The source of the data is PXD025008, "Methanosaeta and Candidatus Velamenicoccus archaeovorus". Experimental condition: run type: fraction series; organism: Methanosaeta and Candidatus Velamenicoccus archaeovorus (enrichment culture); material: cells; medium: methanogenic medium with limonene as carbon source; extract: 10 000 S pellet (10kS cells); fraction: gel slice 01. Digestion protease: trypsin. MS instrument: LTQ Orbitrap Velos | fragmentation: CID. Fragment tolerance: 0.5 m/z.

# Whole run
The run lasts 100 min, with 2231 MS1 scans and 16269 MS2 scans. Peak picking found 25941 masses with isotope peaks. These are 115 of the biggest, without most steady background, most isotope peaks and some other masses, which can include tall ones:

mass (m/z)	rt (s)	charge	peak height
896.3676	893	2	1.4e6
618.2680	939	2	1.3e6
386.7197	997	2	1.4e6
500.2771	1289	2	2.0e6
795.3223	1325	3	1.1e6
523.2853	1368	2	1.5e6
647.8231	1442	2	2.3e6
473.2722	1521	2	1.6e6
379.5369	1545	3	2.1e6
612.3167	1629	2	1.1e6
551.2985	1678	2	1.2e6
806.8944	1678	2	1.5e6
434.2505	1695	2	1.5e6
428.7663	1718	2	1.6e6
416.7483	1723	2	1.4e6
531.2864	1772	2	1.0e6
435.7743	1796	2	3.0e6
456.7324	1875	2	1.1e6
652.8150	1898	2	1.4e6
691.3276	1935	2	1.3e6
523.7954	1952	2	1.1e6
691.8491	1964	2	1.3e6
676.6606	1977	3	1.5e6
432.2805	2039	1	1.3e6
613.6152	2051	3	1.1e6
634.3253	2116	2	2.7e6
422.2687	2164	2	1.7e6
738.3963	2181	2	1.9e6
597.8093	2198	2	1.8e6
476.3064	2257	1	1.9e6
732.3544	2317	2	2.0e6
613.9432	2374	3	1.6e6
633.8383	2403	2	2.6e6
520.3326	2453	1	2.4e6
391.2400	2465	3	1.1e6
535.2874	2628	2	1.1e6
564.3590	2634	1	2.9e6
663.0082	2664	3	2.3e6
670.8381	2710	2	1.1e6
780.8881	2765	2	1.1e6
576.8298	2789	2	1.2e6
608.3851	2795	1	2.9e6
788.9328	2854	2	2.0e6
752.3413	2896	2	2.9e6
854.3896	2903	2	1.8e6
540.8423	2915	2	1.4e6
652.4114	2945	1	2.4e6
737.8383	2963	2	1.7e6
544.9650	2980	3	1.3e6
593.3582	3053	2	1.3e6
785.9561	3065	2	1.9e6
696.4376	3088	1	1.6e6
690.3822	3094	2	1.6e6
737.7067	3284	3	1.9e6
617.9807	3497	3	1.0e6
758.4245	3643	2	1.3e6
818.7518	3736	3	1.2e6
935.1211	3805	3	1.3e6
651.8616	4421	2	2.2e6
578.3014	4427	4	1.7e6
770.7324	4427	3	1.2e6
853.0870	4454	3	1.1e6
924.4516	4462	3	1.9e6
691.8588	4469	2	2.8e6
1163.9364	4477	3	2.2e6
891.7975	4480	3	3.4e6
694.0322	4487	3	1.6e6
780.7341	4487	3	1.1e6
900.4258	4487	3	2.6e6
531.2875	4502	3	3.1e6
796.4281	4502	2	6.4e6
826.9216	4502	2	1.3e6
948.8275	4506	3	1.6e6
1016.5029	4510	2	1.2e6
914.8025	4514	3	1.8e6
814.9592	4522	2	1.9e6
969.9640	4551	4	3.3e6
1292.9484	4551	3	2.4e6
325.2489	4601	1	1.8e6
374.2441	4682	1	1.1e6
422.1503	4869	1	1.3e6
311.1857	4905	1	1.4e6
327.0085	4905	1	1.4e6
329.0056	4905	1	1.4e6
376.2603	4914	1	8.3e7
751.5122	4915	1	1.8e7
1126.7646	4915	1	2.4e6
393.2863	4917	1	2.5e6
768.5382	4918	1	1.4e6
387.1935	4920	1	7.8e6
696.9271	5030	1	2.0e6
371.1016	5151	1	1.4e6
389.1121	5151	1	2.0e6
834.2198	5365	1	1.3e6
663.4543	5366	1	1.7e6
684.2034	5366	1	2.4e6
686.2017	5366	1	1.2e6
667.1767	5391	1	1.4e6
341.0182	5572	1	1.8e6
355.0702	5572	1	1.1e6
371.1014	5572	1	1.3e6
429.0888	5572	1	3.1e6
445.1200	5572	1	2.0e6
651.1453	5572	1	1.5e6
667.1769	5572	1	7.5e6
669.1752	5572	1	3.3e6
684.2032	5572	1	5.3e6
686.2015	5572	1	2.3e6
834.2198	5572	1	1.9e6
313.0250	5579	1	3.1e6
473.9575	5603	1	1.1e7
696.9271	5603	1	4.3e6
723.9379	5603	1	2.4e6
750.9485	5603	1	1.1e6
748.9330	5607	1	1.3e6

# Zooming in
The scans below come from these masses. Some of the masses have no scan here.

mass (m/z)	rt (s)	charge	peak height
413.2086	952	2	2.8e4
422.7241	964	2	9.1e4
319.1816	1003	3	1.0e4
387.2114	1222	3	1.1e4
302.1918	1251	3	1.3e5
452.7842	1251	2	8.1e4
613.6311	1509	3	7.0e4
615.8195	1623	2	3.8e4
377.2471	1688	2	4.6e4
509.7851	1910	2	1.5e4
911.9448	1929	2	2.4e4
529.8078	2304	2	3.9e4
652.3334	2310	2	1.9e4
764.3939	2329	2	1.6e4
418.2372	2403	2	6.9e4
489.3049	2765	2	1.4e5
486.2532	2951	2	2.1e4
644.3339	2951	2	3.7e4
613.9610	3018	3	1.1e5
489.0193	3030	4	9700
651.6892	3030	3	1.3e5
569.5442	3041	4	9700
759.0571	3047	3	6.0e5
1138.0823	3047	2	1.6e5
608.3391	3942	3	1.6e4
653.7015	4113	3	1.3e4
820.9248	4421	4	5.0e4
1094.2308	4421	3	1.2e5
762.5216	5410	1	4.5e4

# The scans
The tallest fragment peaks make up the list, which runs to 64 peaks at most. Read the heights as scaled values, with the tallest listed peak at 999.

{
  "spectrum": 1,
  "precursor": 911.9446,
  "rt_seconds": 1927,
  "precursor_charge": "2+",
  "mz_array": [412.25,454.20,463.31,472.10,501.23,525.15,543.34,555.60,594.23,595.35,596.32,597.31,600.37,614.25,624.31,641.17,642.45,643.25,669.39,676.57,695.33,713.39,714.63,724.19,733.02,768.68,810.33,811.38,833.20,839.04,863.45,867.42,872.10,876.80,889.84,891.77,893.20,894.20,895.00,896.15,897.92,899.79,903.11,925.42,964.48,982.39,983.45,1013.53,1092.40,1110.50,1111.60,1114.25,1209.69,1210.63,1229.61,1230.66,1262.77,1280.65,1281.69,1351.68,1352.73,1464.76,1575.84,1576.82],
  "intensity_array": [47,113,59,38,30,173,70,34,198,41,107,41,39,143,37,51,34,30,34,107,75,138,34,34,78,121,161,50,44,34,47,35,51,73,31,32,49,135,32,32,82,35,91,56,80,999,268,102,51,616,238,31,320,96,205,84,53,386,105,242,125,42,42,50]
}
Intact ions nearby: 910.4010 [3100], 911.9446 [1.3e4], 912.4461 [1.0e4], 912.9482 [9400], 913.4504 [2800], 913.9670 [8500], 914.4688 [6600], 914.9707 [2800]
Ranking:
  ASEALAAVKGDTDMSGATK	99%
Fragment assignments: {"b5-H2O": 454.20, "b5": 472.10, "b6-H2O": 525.15, "b6": 543.34, "y6": 594.23, "y6 M+1": 595.35, "b7-H2O": 596.32, "b7": 614.25, "y14++": 676.57, "b8-H2O": 695.33, "b8": 713.39, "y15++": 733.02, "y16++": 768.68, "y8": 810.33, "y8 M+1": 811.38, "precursor-H2O++": 903.11, "y9": 925.42, "y10-H2O": 964.48, "y10": 982.39, "y10 M+1": 983.45, "b11": 1013.53, "y11": 1110.50, "y11 M+1": 1111.60, "y12": 1209.69, "y12 M+1": 1210.63, "b13": 1229.61, "b13 M+1": 1230.66, "y13": 1280.65, "y13 M+1": 1281.69, "y14": 1351.68, "y14 M+1": 1352.73, "y15": 1464.76, "b17": 1575.84, "b17 M+1": 1576.82}

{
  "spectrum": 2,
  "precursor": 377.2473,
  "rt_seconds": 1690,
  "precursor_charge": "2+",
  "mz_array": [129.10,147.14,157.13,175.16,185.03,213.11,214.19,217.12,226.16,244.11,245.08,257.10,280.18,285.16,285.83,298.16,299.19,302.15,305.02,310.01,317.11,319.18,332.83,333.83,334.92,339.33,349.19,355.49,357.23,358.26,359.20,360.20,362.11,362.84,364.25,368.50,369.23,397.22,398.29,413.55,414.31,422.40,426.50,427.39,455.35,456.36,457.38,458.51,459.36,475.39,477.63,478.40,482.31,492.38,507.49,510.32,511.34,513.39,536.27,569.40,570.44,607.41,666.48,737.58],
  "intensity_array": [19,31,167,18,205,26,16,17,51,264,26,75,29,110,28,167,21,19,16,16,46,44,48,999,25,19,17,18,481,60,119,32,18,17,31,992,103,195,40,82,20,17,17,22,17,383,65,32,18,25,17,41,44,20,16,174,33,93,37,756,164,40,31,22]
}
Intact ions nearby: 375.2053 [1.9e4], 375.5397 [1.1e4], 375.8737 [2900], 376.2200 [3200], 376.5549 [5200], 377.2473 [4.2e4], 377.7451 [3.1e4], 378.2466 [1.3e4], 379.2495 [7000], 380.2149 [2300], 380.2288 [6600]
Ranking:
  SPLVIPK	99%
Fragment assignments: {"y1": 147.14, "a2": 157.13, "b2": 185.03, "y2-H2O": 226.16, "y2": 244.11, "b3-H2O": 280.18, "y5++": 285.16, "b3": 298.16, "y6++": 333.83, "y3": 357.23, "y3 M+1": 358.26, "precursor-H2O++": 368.50, "b4": 397.22, "b4 M+1": 398.29, "y4": 456.36, "y4 M+1": 457.38, "a5": 482.31, "b5-H2O": 492.38, "b5": 510.32, "b5 M+1": 511.34, "y5": 569.40, "y5 M+1": 570.44, "b6": 607.41, "y6": 666.48}

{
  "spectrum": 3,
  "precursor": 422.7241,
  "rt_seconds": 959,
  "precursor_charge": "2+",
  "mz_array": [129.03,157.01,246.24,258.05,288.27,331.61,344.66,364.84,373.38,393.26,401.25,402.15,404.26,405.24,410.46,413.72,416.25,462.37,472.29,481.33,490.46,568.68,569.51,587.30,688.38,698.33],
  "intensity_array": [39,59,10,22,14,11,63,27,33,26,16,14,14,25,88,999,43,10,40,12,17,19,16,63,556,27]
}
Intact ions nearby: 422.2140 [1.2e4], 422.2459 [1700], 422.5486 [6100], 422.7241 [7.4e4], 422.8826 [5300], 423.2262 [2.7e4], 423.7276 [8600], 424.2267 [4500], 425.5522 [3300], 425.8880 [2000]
Ranking:
  GVTDPEVK	99%
Fragment assignments: {"b2": 157.01, "b3": 258.05, "y6++": 344.66, "precursor-H2O++": 413.72, "y4": 472.29, "y5": 587.30, "y6": 688.38, "b7": 698.33}

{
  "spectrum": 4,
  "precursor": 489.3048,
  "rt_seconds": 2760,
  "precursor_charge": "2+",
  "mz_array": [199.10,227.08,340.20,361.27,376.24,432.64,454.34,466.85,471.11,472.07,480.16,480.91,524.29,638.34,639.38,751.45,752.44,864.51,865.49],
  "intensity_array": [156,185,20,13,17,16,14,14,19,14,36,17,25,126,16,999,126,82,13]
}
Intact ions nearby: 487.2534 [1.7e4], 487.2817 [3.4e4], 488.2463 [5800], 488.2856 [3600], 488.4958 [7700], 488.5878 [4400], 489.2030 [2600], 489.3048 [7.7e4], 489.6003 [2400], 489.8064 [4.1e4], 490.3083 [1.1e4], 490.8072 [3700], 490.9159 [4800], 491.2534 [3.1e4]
Ranking:
  ILLNYTLK	99%
Fragment assignments: {"a2": 199.10, "b2": 227.08, "y3": 361.27, "b4": 454.34, "precursor-H2O++": 480.16, "y4": 524.29, "y5": 638.34, "y5 M+1": 639.38, "y6": 751.45, "y6 M+1": 752.44, "y7": 864.51, "y7 M+1": 865.49}

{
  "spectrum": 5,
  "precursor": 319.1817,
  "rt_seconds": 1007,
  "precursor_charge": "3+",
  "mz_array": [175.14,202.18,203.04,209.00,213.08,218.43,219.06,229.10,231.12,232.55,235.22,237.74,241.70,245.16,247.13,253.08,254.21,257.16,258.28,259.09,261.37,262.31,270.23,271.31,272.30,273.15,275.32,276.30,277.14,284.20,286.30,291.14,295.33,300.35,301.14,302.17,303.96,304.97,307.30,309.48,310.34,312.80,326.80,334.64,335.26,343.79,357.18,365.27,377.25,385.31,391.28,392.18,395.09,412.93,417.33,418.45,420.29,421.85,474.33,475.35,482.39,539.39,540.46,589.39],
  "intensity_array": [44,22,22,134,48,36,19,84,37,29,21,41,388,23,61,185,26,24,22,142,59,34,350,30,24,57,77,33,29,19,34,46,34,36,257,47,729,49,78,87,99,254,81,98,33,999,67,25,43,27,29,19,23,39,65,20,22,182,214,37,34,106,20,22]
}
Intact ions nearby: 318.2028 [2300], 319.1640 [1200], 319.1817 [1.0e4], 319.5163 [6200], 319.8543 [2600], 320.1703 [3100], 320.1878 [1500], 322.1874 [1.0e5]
Ranking:
  LRPN[+0.9840]GLER	99%
Fragment assignments: {"y1": 175.14, "b4++": 241.70, "b2 or b5++": 270.23, "b6++": 326.80, "y6++": 343.79, "y3": 417.33, "y3 M+1": 418.45, "y7++": 421.85, "y4": 474.33, "y4 M+1": 475.35, "b4": 482.39, "b5": 539.39, "b5 M+1": 540.46, "y5": 589.39}

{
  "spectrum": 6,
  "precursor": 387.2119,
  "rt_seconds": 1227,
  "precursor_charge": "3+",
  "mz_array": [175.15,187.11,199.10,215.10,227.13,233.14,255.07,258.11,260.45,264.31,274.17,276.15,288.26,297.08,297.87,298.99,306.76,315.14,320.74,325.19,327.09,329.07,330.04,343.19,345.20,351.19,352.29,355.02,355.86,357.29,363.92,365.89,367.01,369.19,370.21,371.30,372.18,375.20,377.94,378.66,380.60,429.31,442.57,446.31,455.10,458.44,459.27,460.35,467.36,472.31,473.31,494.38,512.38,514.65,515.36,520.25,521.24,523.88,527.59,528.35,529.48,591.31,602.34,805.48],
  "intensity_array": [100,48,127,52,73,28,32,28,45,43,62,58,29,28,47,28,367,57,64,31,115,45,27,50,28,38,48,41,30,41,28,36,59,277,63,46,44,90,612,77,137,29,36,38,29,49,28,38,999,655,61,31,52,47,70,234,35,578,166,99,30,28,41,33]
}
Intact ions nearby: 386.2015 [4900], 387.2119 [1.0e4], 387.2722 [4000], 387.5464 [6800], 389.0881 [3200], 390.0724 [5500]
Ranking:
  LIKN[+0.9840]GIDEEK	95%
Fragment assignments: {"a2": 199.10, "b2": 227.13, "y2": 276.15, "a3": 327.09, "b7-H2O++": 369.19, "b7++": 377.94, "y8++": 467.36, "y4": 520.25, "y4 M+1": 521.24, "y9++": 523.88, "y7": 805.48}

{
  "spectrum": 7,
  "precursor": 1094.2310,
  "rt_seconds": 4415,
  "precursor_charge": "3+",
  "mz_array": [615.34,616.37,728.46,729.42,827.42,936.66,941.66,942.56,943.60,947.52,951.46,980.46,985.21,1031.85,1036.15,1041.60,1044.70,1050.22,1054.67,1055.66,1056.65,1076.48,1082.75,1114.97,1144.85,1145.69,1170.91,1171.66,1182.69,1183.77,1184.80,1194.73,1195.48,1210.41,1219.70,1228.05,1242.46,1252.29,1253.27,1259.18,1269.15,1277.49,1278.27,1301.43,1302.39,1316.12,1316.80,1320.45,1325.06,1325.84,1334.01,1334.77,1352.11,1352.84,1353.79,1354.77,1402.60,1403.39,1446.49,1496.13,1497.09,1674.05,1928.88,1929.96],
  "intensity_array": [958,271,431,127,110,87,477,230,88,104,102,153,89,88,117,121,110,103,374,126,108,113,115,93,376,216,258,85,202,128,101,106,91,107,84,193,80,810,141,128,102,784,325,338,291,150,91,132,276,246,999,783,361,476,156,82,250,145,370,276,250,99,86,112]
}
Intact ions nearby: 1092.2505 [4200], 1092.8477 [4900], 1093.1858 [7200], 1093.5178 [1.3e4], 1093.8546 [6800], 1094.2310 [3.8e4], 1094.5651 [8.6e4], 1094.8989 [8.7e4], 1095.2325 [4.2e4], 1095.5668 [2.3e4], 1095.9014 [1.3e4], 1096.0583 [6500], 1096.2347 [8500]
Ranking:
  SSDTSTTVDVSLESYKDIGIQLNVIPQVSGK	99%
Fragment assignments: {"y6": 615.34, "y6 M+1": 616.37, "y7": 728.46, "y7 M+1": 729.42, "y8": 827.42, "y17++": 936.66, "y9": 941.66, "y9 M+1": 942.56, "y18++": 980.46, "y19++": 1044.70, "b20++": 1050.22, "y10": 1054.67, "y10 M+1": 1055.66, "y21++": 1144.85, "b22++": 1170.91, "y11": 1182.69, "y11 M+1": 1183.77, "b23++": 1228.05, "b24++": 1277.49, "y24++": 1301.43, "b25++": 1334.01, "y25++": 1352.11, "y13": 1352.84, "y13 M+1": 1353.79, "y26++": 1402.60, "b27++": 1446.49, "b28++ or y28++": 1496.13, "b18": 1928.88, "b18 M+1": 1929.96}

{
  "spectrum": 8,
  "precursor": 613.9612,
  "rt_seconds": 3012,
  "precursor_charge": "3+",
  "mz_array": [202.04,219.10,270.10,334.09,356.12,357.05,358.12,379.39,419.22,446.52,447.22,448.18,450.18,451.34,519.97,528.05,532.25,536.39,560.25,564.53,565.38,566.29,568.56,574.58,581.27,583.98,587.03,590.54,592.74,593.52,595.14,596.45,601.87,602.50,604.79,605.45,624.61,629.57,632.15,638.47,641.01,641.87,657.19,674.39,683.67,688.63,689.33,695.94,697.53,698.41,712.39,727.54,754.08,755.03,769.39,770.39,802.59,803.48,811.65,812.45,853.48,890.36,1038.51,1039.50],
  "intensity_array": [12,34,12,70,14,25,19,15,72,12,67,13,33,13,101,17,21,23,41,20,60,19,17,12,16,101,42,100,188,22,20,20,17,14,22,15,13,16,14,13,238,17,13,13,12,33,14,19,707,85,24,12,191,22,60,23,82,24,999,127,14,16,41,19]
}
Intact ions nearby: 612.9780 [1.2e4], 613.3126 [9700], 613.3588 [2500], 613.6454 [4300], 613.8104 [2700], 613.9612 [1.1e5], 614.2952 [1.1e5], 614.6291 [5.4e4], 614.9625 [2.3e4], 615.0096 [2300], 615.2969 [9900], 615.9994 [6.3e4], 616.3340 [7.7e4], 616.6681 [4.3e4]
Ranking:
  AM[+15.9949]DILNKPGDGFDAFGR	99%
Fragment assignments: {"b2": 219.10, "b3": 334.09, "a4": 419.22, "b4": 447.22, "b4 M+1": 448.18, "y10++": 519.97, "b10++": 536.39, "b5": 560.25, "y5": 565.38, "y5 M+1": 566.29, "y11++": 583.98, "y16+++": 590.54, "y12++": 641.01, "y13++": 697.53, "y6": 712.39, "y14++": 754.08, "y7": 769.39, "y7 M+1": 770.39, "y15-H2O++ or b7": 802.59, "y15++": 811.65, "y10": 1038.51, "y10 M+1": 1039.50}

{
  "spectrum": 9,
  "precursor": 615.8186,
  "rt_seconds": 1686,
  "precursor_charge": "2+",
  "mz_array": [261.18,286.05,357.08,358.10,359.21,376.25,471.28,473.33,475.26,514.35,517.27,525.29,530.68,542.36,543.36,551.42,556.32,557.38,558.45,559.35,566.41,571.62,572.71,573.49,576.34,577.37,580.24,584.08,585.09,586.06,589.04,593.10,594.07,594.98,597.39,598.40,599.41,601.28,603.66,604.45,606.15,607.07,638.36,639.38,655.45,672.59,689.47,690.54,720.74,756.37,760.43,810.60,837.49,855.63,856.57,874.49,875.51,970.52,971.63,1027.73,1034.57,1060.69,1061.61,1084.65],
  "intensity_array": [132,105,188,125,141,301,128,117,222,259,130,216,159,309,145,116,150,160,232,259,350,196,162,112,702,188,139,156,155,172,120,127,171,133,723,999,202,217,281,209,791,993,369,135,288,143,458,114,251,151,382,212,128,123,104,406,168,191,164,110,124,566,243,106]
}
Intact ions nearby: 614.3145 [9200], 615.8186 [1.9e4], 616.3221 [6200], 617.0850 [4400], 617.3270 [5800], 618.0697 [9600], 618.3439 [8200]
Ranking: no peptide assigned

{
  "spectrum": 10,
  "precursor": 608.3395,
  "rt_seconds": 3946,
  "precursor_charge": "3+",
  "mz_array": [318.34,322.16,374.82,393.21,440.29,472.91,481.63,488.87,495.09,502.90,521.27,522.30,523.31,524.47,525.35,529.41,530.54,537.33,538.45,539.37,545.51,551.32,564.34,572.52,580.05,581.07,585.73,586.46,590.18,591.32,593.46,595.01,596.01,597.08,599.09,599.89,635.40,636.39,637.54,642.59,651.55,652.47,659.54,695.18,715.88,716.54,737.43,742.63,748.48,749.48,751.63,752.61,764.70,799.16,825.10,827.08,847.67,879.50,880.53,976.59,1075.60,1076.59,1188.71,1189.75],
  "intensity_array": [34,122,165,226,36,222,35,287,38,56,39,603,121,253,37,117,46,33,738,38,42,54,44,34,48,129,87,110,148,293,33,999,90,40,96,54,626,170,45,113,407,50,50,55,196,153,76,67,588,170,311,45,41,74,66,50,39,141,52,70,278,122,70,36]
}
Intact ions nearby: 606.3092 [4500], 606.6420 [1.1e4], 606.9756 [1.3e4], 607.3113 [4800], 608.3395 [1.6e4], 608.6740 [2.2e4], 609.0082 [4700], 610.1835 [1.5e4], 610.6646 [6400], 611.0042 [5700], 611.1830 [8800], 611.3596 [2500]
Ranking:
  ILAHLSEDPVLLEAFR	99%
Fragment assignments: {"y2": 322.16, "y6++": 374.82, "y3": 393.21, "b8++": 440.29, "y8++": 472.91, "b9++": 488.87, "y4": 522.30, "y4 M+1": 523.31, "b10-H2O++": 529.41, "b10++": 538.45, "y10++ or b11++": 595.01, "y5 or b6": 635.40, "b12-H2O++": 642.59, "b12++": 651.55, "b13++": 715.88, "y6": 748.48, "y6 M+1": 749.48, "b14++": 751.63, "y14++": 799.16, "b15++": 825.10, "y7": 847.67, "b8": 879.50, "b8 M+1": 880.53, "b9": 976.59, "b10": 1075.60, "b10 M+1": 1076.59}

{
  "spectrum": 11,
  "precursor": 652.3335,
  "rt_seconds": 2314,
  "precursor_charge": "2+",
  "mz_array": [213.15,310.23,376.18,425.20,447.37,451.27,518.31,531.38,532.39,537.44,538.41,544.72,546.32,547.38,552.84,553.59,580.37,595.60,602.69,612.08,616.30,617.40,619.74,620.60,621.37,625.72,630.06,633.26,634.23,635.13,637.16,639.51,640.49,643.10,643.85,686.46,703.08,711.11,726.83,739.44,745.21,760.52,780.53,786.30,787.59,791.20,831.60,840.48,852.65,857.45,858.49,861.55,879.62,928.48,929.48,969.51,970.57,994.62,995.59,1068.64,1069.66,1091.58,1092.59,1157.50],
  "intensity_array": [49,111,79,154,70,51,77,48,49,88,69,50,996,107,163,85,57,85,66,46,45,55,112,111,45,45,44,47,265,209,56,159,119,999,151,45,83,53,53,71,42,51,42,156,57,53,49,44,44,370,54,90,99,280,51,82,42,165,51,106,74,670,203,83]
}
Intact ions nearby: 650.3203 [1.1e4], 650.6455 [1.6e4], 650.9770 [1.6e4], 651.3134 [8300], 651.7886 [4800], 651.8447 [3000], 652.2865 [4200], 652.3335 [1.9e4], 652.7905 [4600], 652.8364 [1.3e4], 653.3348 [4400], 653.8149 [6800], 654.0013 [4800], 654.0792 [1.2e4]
Ranking:
  LVYAAM[+15.9949]TIDYK	99%
Fragment assignments: {"b2": 213.15, "y2": 310.23, "b3": 376.18, "y3": 425.20, "b4": 447.37, "b5": 518.31, "y9-H2O++": 537.44, "y9++": 546.32, "y5": 639.51, "precursor-H2O++": 643.10, "y6": 786.30, "y7-NH3": 840.48, "y7": 857.45, "y7 M+1": 858.49, "b8-H2O": 861.55, "b8": 879.62, "y8": 928.48, "y8 M+1": 929.48, "b9": 994.62, "b9 M+1": 995.59, "y9": 1091.58, "y9 M+1": 1092.59, "b10": 1157.50}

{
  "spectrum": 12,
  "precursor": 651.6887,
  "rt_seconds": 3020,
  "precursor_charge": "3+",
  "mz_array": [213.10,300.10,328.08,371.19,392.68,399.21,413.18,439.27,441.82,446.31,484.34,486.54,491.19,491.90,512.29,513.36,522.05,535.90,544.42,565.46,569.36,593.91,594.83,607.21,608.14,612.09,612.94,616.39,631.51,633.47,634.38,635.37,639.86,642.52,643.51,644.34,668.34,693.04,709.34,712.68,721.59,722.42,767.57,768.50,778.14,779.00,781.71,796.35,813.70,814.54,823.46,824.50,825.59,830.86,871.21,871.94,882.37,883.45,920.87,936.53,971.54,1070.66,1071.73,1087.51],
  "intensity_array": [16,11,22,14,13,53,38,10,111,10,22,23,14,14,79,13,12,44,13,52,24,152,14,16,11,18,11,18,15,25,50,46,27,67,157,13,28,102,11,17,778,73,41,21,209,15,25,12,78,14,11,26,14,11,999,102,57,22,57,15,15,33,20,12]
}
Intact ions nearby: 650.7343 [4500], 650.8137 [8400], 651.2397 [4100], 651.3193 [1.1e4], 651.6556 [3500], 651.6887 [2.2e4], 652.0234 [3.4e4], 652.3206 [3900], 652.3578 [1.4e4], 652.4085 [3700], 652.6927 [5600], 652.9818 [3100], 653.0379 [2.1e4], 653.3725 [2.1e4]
Ranking:
  IVDAIGVVGGTNIQFAHNK	99%
Fragment assignments: {"b3": 328.08, "b4": 399.21, "a5": 484.34, "b5": 512.29, "b5 M+1": 513.36, "y10++": 565.46, "b6": 569.36, "y11++": 593.91, "y12-H2O++": 634.38, "y12++": 643.51, "b7": 668.34, "y13++": 693.04, "y14++": 721.59, "b8": 767.57, "b8 M+1": 768.50, "y15++": 778.14, "y16++": 813.70, "b9": 824.50, "b9 M+1": 825.59, "y17++": 871.21}

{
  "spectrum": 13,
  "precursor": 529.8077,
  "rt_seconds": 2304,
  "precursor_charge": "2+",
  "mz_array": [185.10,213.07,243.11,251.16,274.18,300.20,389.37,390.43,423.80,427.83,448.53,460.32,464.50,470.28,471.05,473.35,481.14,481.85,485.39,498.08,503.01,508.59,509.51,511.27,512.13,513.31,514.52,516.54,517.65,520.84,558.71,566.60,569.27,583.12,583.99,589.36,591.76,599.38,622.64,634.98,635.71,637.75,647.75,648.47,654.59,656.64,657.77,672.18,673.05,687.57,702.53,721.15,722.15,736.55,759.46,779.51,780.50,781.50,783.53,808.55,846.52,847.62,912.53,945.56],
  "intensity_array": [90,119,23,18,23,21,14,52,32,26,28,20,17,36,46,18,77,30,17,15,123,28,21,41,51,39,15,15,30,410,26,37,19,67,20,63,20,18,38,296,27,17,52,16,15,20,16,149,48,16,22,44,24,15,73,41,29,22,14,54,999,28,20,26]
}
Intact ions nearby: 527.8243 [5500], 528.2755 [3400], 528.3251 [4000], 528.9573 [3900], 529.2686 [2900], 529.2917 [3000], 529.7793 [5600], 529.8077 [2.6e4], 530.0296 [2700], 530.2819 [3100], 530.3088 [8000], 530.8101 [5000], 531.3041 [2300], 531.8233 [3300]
Ranking:
  IVSGLEAIEK	99%
Fragment assignments: {"a2": 185.10, "b2": 213.07, "b3": 300.20, "y8++": 423.80, "y4": 460.32, "b5": 470.28, "precursor-H2O++": 520.84, "y5": 589.36, "b6": 599.38, "y6": 702.53, "y7": 759.46, "b8": 783.53, "y8": 846.52, "y8 M+1": 847.62, "b9": 912.53, "y9": 945.56}

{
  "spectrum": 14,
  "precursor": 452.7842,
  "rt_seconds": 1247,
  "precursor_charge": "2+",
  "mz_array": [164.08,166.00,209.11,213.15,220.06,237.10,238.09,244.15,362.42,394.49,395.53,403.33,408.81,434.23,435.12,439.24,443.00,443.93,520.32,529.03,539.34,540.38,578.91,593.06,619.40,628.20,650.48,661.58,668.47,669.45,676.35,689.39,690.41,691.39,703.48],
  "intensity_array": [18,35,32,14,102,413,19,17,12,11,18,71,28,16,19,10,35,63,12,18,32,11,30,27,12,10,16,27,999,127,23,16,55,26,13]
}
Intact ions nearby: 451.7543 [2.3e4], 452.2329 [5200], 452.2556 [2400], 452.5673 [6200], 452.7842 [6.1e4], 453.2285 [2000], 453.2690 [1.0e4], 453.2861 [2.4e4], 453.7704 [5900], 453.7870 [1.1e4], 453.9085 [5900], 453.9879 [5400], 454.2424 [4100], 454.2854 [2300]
Ranking:
  VHPTLLPK	99%
Fragment assignments: {"a2": 209.11, "b2-NH3": 220.06, "b2": 237.10, "y7++": 403.33, "precursor-H2O++": 443.93, "b6": 661.58, "y6": 668.47, "y6 M+1": 669.45}

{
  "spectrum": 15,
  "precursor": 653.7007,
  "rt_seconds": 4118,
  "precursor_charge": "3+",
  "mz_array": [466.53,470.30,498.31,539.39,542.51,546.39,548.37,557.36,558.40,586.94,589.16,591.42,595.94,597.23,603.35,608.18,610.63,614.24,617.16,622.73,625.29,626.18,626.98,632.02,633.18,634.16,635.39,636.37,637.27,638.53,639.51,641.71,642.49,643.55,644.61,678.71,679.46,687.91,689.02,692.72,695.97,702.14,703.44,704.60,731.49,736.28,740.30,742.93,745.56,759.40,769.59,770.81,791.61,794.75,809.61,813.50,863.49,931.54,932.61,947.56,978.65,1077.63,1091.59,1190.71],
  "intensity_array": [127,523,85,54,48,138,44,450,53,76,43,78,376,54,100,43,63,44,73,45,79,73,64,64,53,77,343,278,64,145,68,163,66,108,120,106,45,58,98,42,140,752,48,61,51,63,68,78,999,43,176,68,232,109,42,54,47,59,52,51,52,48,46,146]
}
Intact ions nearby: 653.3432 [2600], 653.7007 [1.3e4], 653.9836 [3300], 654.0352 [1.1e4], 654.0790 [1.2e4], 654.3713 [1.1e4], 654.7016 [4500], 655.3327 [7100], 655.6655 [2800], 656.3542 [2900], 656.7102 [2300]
Ranking:
  TYTDRLIDIVLVSPPTR	99%
Fragment assignments: {"y4": 470.30, "b9++": 546.39, "y5": 557.36, "y5 M+1": 558.40, "b10++": 595.94, "y6-H2O": 638.53, "y6-H2O M+1": 639.51, "b11-H2O++": 643.55, "b12++": 702.14, "b13++": 745.56, "y7": 769.59, "b7": 863.49, "b8": 978.65, "b9": 1091.59, "b10": 1190.71}

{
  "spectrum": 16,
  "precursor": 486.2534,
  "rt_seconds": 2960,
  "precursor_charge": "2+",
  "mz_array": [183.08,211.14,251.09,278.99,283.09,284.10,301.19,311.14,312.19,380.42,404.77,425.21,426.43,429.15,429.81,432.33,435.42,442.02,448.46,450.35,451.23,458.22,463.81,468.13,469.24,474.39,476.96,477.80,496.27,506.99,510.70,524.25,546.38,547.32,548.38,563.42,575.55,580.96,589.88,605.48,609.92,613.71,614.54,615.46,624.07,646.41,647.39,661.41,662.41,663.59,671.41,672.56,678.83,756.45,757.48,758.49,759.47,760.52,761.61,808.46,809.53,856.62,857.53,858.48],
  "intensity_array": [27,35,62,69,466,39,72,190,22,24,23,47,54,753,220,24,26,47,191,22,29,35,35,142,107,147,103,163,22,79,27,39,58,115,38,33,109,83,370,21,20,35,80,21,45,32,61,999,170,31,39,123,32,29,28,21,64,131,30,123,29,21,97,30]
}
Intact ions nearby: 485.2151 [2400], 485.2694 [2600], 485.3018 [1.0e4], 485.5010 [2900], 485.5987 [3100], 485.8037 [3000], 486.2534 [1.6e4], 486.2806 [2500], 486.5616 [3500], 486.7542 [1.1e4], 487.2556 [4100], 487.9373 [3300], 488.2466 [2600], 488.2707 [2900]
Ranking:
  YFNVFGPK	99%
Fragment assignments: {"a2": 283.09, "y3": 301.19, "b2": 311.14, "b3": 425.21, "y4": 448.46, "a4": 496.27, "b4": 524.25, "y5": 547.32, "y5 M+1": 548.38, "y6": 661.41, "y6 M+1": 662.41, "b5": 671.41, "y7": 808.46, "y7 M+1": 809.53}

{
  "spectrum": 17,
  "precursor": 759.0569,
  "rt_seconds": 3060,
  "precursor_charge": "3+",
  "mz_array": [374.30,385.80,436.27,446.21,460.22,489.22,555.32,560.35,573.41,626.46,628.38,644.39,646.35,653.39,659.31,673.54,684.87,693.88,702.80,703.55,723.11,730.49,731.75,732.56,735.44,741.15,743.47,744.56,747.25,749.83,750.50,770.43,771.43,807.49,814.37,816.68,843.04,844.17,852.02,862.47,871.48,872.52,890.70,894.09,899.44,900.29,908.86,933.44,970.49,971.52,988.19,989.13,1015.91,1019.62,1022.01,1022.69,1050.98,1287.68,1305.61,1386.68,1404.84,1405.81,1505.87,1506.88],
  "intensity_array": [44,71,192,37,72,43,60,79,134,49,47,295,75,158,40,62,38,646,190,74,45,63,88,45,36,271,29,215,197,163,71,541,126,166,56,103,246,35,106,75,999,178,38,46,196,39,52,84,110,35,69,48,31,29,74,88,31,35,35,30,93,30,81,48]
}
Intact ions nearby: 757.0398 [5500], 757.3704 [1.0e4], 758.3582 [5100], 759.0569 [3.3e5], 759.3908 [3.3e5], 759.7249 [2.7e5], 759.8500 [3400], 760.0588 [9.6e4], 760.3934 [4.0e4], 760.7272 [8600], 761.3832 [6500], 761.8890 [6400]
Ranking:
  LTSSAIADPYANTVTPIADGAAR	99%
Fragment assignments: {"y4": 374.30, "y8++": 385.80, "y9++": 436.27, "b5": 460.22, "y5": 489.22, "b6-H2O": 555.32, "y6": 560.35, "b6": 573.41, "b7-H2O": 626.46, "b7": 644.39, "b13++": 653.39, "y7": 673.54, "b14-H2O++": 693.88, "b14++": 702.80, "b15-H2O++": 744.56, "y15-H2O++": 749.83, "y8": 770.43, "y8 M+1": 771.43, "y16-H2O++": 807.49, "y16++": 816.68, "y17-H2O++": 843.04, "y17++": 852.02, "y9": 871.48, "y9 M+1": 872.52, "b18++": 894.09, "y18-H2O++": 899.44, "y10": 970.49, "y10 M+1": 971.52, "b10": 1019.62, "b22++": 1050.98, "b13-H2O": 1287.68, "b13": 1305.61, "b14-H2O": 1386.68, "b14": 1404.84, "b14 M+1": 1405.81, "b15": 1505.87, "b15 M+1": 1506.88}

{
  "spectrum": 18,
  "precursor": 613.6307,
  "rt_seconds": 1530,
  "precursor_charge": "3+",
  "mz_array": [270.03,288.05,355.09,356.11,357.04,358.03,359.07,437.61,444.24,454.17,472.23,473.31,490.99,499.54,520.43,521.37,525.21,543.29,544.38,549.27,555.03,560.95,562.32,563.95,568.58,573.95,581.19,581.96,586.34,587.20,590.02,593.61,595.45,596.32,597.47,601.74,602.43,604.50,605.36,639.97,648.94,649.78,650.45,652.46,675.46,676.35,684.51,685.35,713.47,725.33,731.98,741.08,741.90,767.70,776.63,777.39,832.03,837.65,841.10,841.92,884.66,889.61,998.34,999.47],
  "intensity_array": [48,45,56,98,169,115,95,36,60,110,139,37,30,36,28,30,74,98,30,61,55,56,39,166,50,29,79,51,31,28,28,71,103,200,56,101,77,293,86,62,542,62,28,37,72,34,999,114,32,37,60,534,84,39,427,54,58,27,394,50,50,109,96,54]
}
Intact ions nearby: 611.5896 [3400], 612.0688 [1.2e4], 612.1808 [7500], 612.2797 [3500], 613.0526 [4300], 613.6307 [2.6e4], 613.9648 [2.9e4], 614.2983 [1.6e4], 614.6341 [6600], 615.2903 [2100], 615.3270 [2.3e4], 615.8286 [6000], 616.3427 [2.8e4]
Against scan 1, this peptide measures about 16.00 Da heavier. The peaks in common include scan 1's b5, b6 and b8. Shifted by that mass, divided by the ion's charge: that scan's y10 to 998.34, y14++ to 684.51, y15++ to 741.08, y16++ to 776.63.
Ranking:
  ASEALAAVKGDTDM[+15.9949]SGATK	99%
Fragment assignments: {"b3-H2O": 270.03, "b3": 288.05, "b5-H2O": 454.17, "b5": 472.23, "b5 M+1": 473.31, "b6-H2O": 525.21, "b6": 543.29, "b6 M+1": 544.38, "y11++": 563.95, "b7-H2O": 596.32, "b7-H2O M+1": 597.47, "y13++": 648.94, "y14++": 684.51, "b8": 713.47, "y7": 725.33, "y15++": 741.08, "y16++": 776.63, "y17++": 841.10, "y10": 998.34, "y10 M+1": 999.47}

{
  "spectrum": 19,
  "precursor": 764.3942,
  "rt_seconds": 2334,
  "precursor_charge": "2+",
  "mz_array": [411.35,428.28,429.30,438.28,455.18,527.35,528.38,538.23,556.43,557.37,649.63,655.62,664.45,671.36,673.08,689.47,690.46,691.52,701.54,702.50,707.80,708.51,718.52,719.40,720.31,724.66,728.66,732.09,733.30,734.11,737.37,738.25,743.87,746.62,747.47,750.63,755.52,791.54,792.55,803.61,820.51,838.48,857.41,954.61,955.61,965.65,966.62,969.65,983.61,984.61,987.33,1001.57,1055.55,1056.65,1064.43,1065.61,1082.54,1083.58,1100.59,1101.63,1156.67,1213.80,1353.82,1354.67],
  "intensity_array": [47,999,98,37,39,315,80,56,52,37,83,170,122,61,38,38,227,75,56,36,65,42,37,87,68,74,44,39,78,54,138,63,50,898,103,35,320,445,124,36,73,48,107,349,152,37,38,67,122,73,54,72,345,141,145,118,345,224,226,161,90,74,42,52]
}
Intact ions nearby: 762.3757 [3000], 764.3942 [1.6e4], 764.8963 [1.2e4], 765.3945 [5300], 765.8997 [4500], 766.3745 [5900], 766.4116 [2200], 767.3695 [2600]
Ranking:
  LSNGTTYTYVPGVR	99%
Fragment assignments: {"y4-NH3": 411.35, "y4": 428.28, "y4 M+1": 429.30, "b5-H2O": 455.18, "y5": 527.35, "b6-H2O": 556.43, "y12-H2O++": 655.62, "y12++": 664.45, "y6": 690.46, "y6 M+1": 691.52, "b7-H2O": 719.40, "b7": 737.37, "b7 M+1": 738.25, "precursor-H2O++": 755.52, "y7": 791.54, "y7 M+1": 792.55, "b8-H2O": 820.51, "b8": 838.48, "y8": 954.61, "y8 M+1": 955.61, "b9-H2O": 983.61, "b9": 1001.57, "y9": 1055.55, "y9 M+1": 1056.65, "b10-H2O": 1082.54, "b10": 1100.59, "b10 M+1": 1101.63, "y10": 1156.67, "y11": 1213.80, "b13": 1353.82}

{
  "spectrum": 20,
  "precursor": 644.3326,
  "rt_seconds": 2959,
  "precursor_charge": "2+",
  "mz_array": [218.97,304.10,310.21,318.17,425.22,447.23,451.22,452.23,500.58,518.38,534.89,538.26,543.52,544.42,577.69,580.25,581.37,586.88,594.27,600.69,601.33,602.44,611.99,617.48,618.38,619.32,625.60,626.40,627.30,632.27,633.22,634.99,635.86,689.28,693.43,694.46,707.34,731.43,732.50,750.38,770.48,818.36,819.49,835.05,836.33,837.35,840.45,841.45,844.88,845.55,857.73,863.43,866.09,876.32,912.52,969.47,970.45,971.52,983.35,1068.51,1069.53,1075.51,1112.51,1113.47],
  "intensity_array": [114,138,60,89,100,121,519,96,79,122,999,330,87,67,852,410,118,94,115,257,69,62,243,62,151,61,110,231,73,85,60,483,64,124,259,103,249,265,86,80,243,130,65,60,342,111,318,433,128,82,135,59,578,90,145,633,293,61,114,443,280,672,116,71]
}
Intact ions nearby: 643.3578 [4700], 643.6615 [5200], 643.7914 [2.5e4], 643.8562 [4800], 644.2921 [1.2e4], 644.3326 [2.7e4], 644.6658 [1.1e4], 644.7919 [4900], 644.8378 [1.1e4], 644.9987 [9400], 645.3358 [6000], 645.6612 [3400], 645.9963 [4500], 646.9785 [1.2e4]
Against scan 11, this peptide measures about 16.00 Da lighter. Recurring here: that scan's b4, b5, y2 and y3. Moved by the same mass: scan 11's b8 to 863.43, y6 to 770.48, y7 to 841.45, y8 to 912.52, y9 to 1075.51.
Ranking:
  LVYAAMTIDYK	90%
Fragment assignments: {"y2": 310.21, "y3": 425.22, "b4": 447.23, "b5": 518.38, "y4": 538.26, "precursor-H2O++": 634.99, "b7": 750.38, "y6": 770.48, "y7": 841.45, "b8-H2O": 845.55, "b8": 863.43, "y8": 912.52, "y9": 1075.51}

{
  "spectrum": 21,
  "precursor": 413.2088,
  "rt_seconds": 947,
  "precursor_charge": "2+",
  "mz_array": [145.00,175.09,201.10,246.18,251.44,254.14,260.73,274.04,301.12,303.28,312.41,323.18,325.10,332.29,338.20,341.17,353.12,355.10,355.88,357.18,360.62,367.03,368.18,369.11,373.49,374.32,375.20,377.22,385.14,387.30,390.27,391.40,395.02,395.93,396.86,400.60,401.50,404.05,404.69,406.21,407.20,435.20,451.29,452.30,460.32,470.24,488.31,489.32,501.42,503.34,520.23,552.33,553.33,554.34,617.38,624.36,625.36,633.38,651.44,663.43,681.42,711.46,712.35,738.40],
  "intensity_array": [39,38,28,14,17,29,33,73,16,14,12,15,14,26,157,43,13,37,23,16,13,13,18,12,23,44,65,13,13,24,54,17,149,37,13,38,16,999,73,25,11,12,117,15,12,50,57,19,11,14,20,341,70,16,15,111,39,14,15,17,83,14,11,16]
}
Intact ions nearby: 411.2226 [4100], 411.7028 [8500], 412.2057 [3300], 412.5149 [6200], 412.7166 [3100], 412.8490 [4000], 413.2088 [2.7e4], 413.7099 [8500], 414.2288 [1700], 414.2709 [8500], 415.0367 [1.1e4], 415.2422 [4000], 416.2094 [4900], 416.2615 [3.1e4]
Ranking:
  SGETIYR	99%
Fragment assignments: {"b2": 145.00, "y1": 175.09, "b3": 274.04, "y2": 338.20, "y5++": 341.17, "b4": 375.20, "precursor-H2O++": 404.05, "y3": 451.29, "y3 M+1": 452.30, "b5-H2O": 470.24, "b5": 488.31, "b5 M+1": 489.32, "y4": 552.33, "y4 M+1": 553.33, "y5": 681.42}

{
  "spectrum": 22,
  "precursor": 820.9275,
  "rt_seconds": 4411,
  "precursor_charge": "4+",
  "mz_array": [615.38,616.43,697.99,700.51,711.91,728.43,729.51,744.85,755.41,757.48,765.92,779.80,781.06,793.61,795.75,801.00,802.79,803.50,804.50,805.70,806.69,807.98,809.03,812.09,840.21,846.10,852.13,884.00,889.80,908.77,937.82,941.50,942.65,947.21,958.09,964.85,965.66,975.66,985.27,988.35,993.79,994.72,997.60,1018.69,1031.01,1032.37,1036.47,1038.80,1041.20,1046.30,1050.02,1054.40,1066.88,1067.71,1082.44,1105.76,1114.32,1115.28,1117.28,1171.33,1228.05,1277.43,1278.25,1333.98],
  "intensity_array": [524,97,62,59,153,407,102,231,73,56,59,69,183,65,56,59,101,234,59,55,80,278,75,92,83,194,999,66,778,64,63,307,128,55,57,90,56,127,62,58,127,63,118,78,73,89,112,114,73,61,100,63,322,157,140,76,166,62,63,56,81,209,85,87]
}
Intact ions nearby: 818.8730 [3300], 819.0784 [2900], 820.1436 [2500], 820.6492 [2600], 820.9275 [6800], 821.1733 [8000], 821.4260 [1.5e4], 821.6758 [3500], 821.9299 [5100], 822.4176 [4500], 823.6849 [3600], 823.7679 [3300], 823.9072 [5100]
The same neutral mass as scan 7, at another charge and at about the same time. Recurring here: that scan's b20++, b23++, b24++, b25++, y6, y7 and y9.
Ranking:
  SSDTSTTVDVSLESYKDIGIQLNVIPQVSGK	90%
Fragment assignments: {"y6": 615.38, "y6 M+1": 616.43, "y7": 728.43, "y7 M+1": 729.51, "y9": 941.50, "y9 M+1": 942.65, "b19++": 993.79, "b20++": 1050.02, "b21++": 1114.32, "b23++": 1228.05, "b24++": 1277.43, "b25++": 1333.98}

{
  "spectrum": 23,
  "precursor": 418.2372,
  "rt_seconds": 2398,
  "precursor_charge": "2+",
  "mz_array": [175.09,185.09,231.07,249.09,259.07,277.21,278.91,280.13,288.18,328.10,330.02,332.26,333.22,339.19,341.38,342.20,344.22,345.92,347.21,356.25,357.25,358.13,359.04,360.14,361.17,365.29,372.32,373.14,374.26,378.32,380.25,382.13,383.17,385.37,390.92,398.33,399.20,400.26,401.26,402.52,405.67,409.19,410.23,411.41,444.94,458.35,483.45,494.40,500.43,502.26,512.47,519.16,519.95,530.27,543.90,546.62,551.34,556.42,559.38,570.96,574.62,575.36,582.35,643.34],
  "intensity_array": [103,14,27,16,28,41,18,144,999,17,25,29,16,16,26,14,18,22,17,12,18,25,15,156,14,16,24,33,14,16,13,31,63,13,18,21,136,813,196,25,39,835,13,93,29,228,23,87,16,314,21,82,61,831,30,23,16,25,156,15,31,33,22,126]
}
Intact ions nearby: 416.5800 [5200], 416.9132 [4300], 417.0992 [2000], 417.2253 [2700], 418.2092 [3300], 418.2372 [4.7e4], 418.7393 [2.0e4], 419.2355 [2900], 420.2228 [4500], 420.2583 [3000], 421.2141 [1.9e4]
Ranking:
  EFTGILR	80%
Fragment assignments: {"y1": 175.09, "b2-H2O": 259.07, "b2": 277.21, "y5++": 280.13, "y2": 288.18, "b3-H2O": 360.14, "b3-H2O M+1": 361.17, "y3": 401.26, "precursor-H2O++": 409.19, "y4": 458.35, "b5-H2O": 530.27, "y5": 559.38, "b6-H2O": 643.34}

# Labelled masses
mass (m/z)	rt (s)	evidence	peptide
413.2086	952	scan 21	SGETIYR
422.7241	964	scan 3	GVTDPEVK
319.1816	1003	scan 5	LRPN[+0.9840]GLER
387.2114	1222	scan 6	LIKN[+0.9840]GIDEEK
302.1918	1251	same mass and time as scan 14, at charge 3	VHPTLLPK
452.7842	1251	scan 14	VHPTLLPK
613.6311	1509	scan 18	ASEALAAVKGDTDM[+15.9949]SGATK
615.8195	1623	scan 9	not assigned
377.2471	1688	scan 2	SPLVIPK
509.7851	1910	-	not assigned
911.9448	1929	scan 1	ASEALAAVKGDTDMSGATK
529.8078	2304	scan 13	IVSGLEAIEK
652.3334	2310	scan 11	LVYAAM[+15.9949]TIDYK
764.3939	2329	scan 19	LSNGTTYTYVPGVR
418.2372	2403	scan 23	EFTGILR (uncertain)
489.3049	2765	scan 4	ILLNYTLK
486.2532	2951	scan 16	YFNVFGPK
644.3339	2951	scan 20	LVYAAMTIDYK
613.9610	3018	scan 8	AM[+15.9949]DILNKPGDGFDAFGR
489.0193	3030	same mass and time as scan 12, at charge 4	IVDAIGVVGGTNIQFAHNK
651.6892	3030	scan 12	IVDAIGVVGGTNIQFAHNK
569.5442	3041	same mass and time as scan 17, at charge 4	LTSSAIADPYANTVTPIADGAAR
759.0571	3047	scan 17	LTSSAIADPYANTVTPIADGAAR
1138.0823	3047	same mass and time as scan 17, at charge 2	LTSSAIADPYANTVTPIADGAAR
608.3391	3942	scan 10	ILAHLSEDPVLLEAFR
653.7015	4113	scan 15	TYTDRLIDIVLVSPPTR
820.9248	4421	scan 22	SSDTSTTVDVSLESYKDIGIQLNVIPQVSGK
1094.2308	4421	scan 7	SSDTSTTVDVSLESYKDIGIQLNVIPQVSGK
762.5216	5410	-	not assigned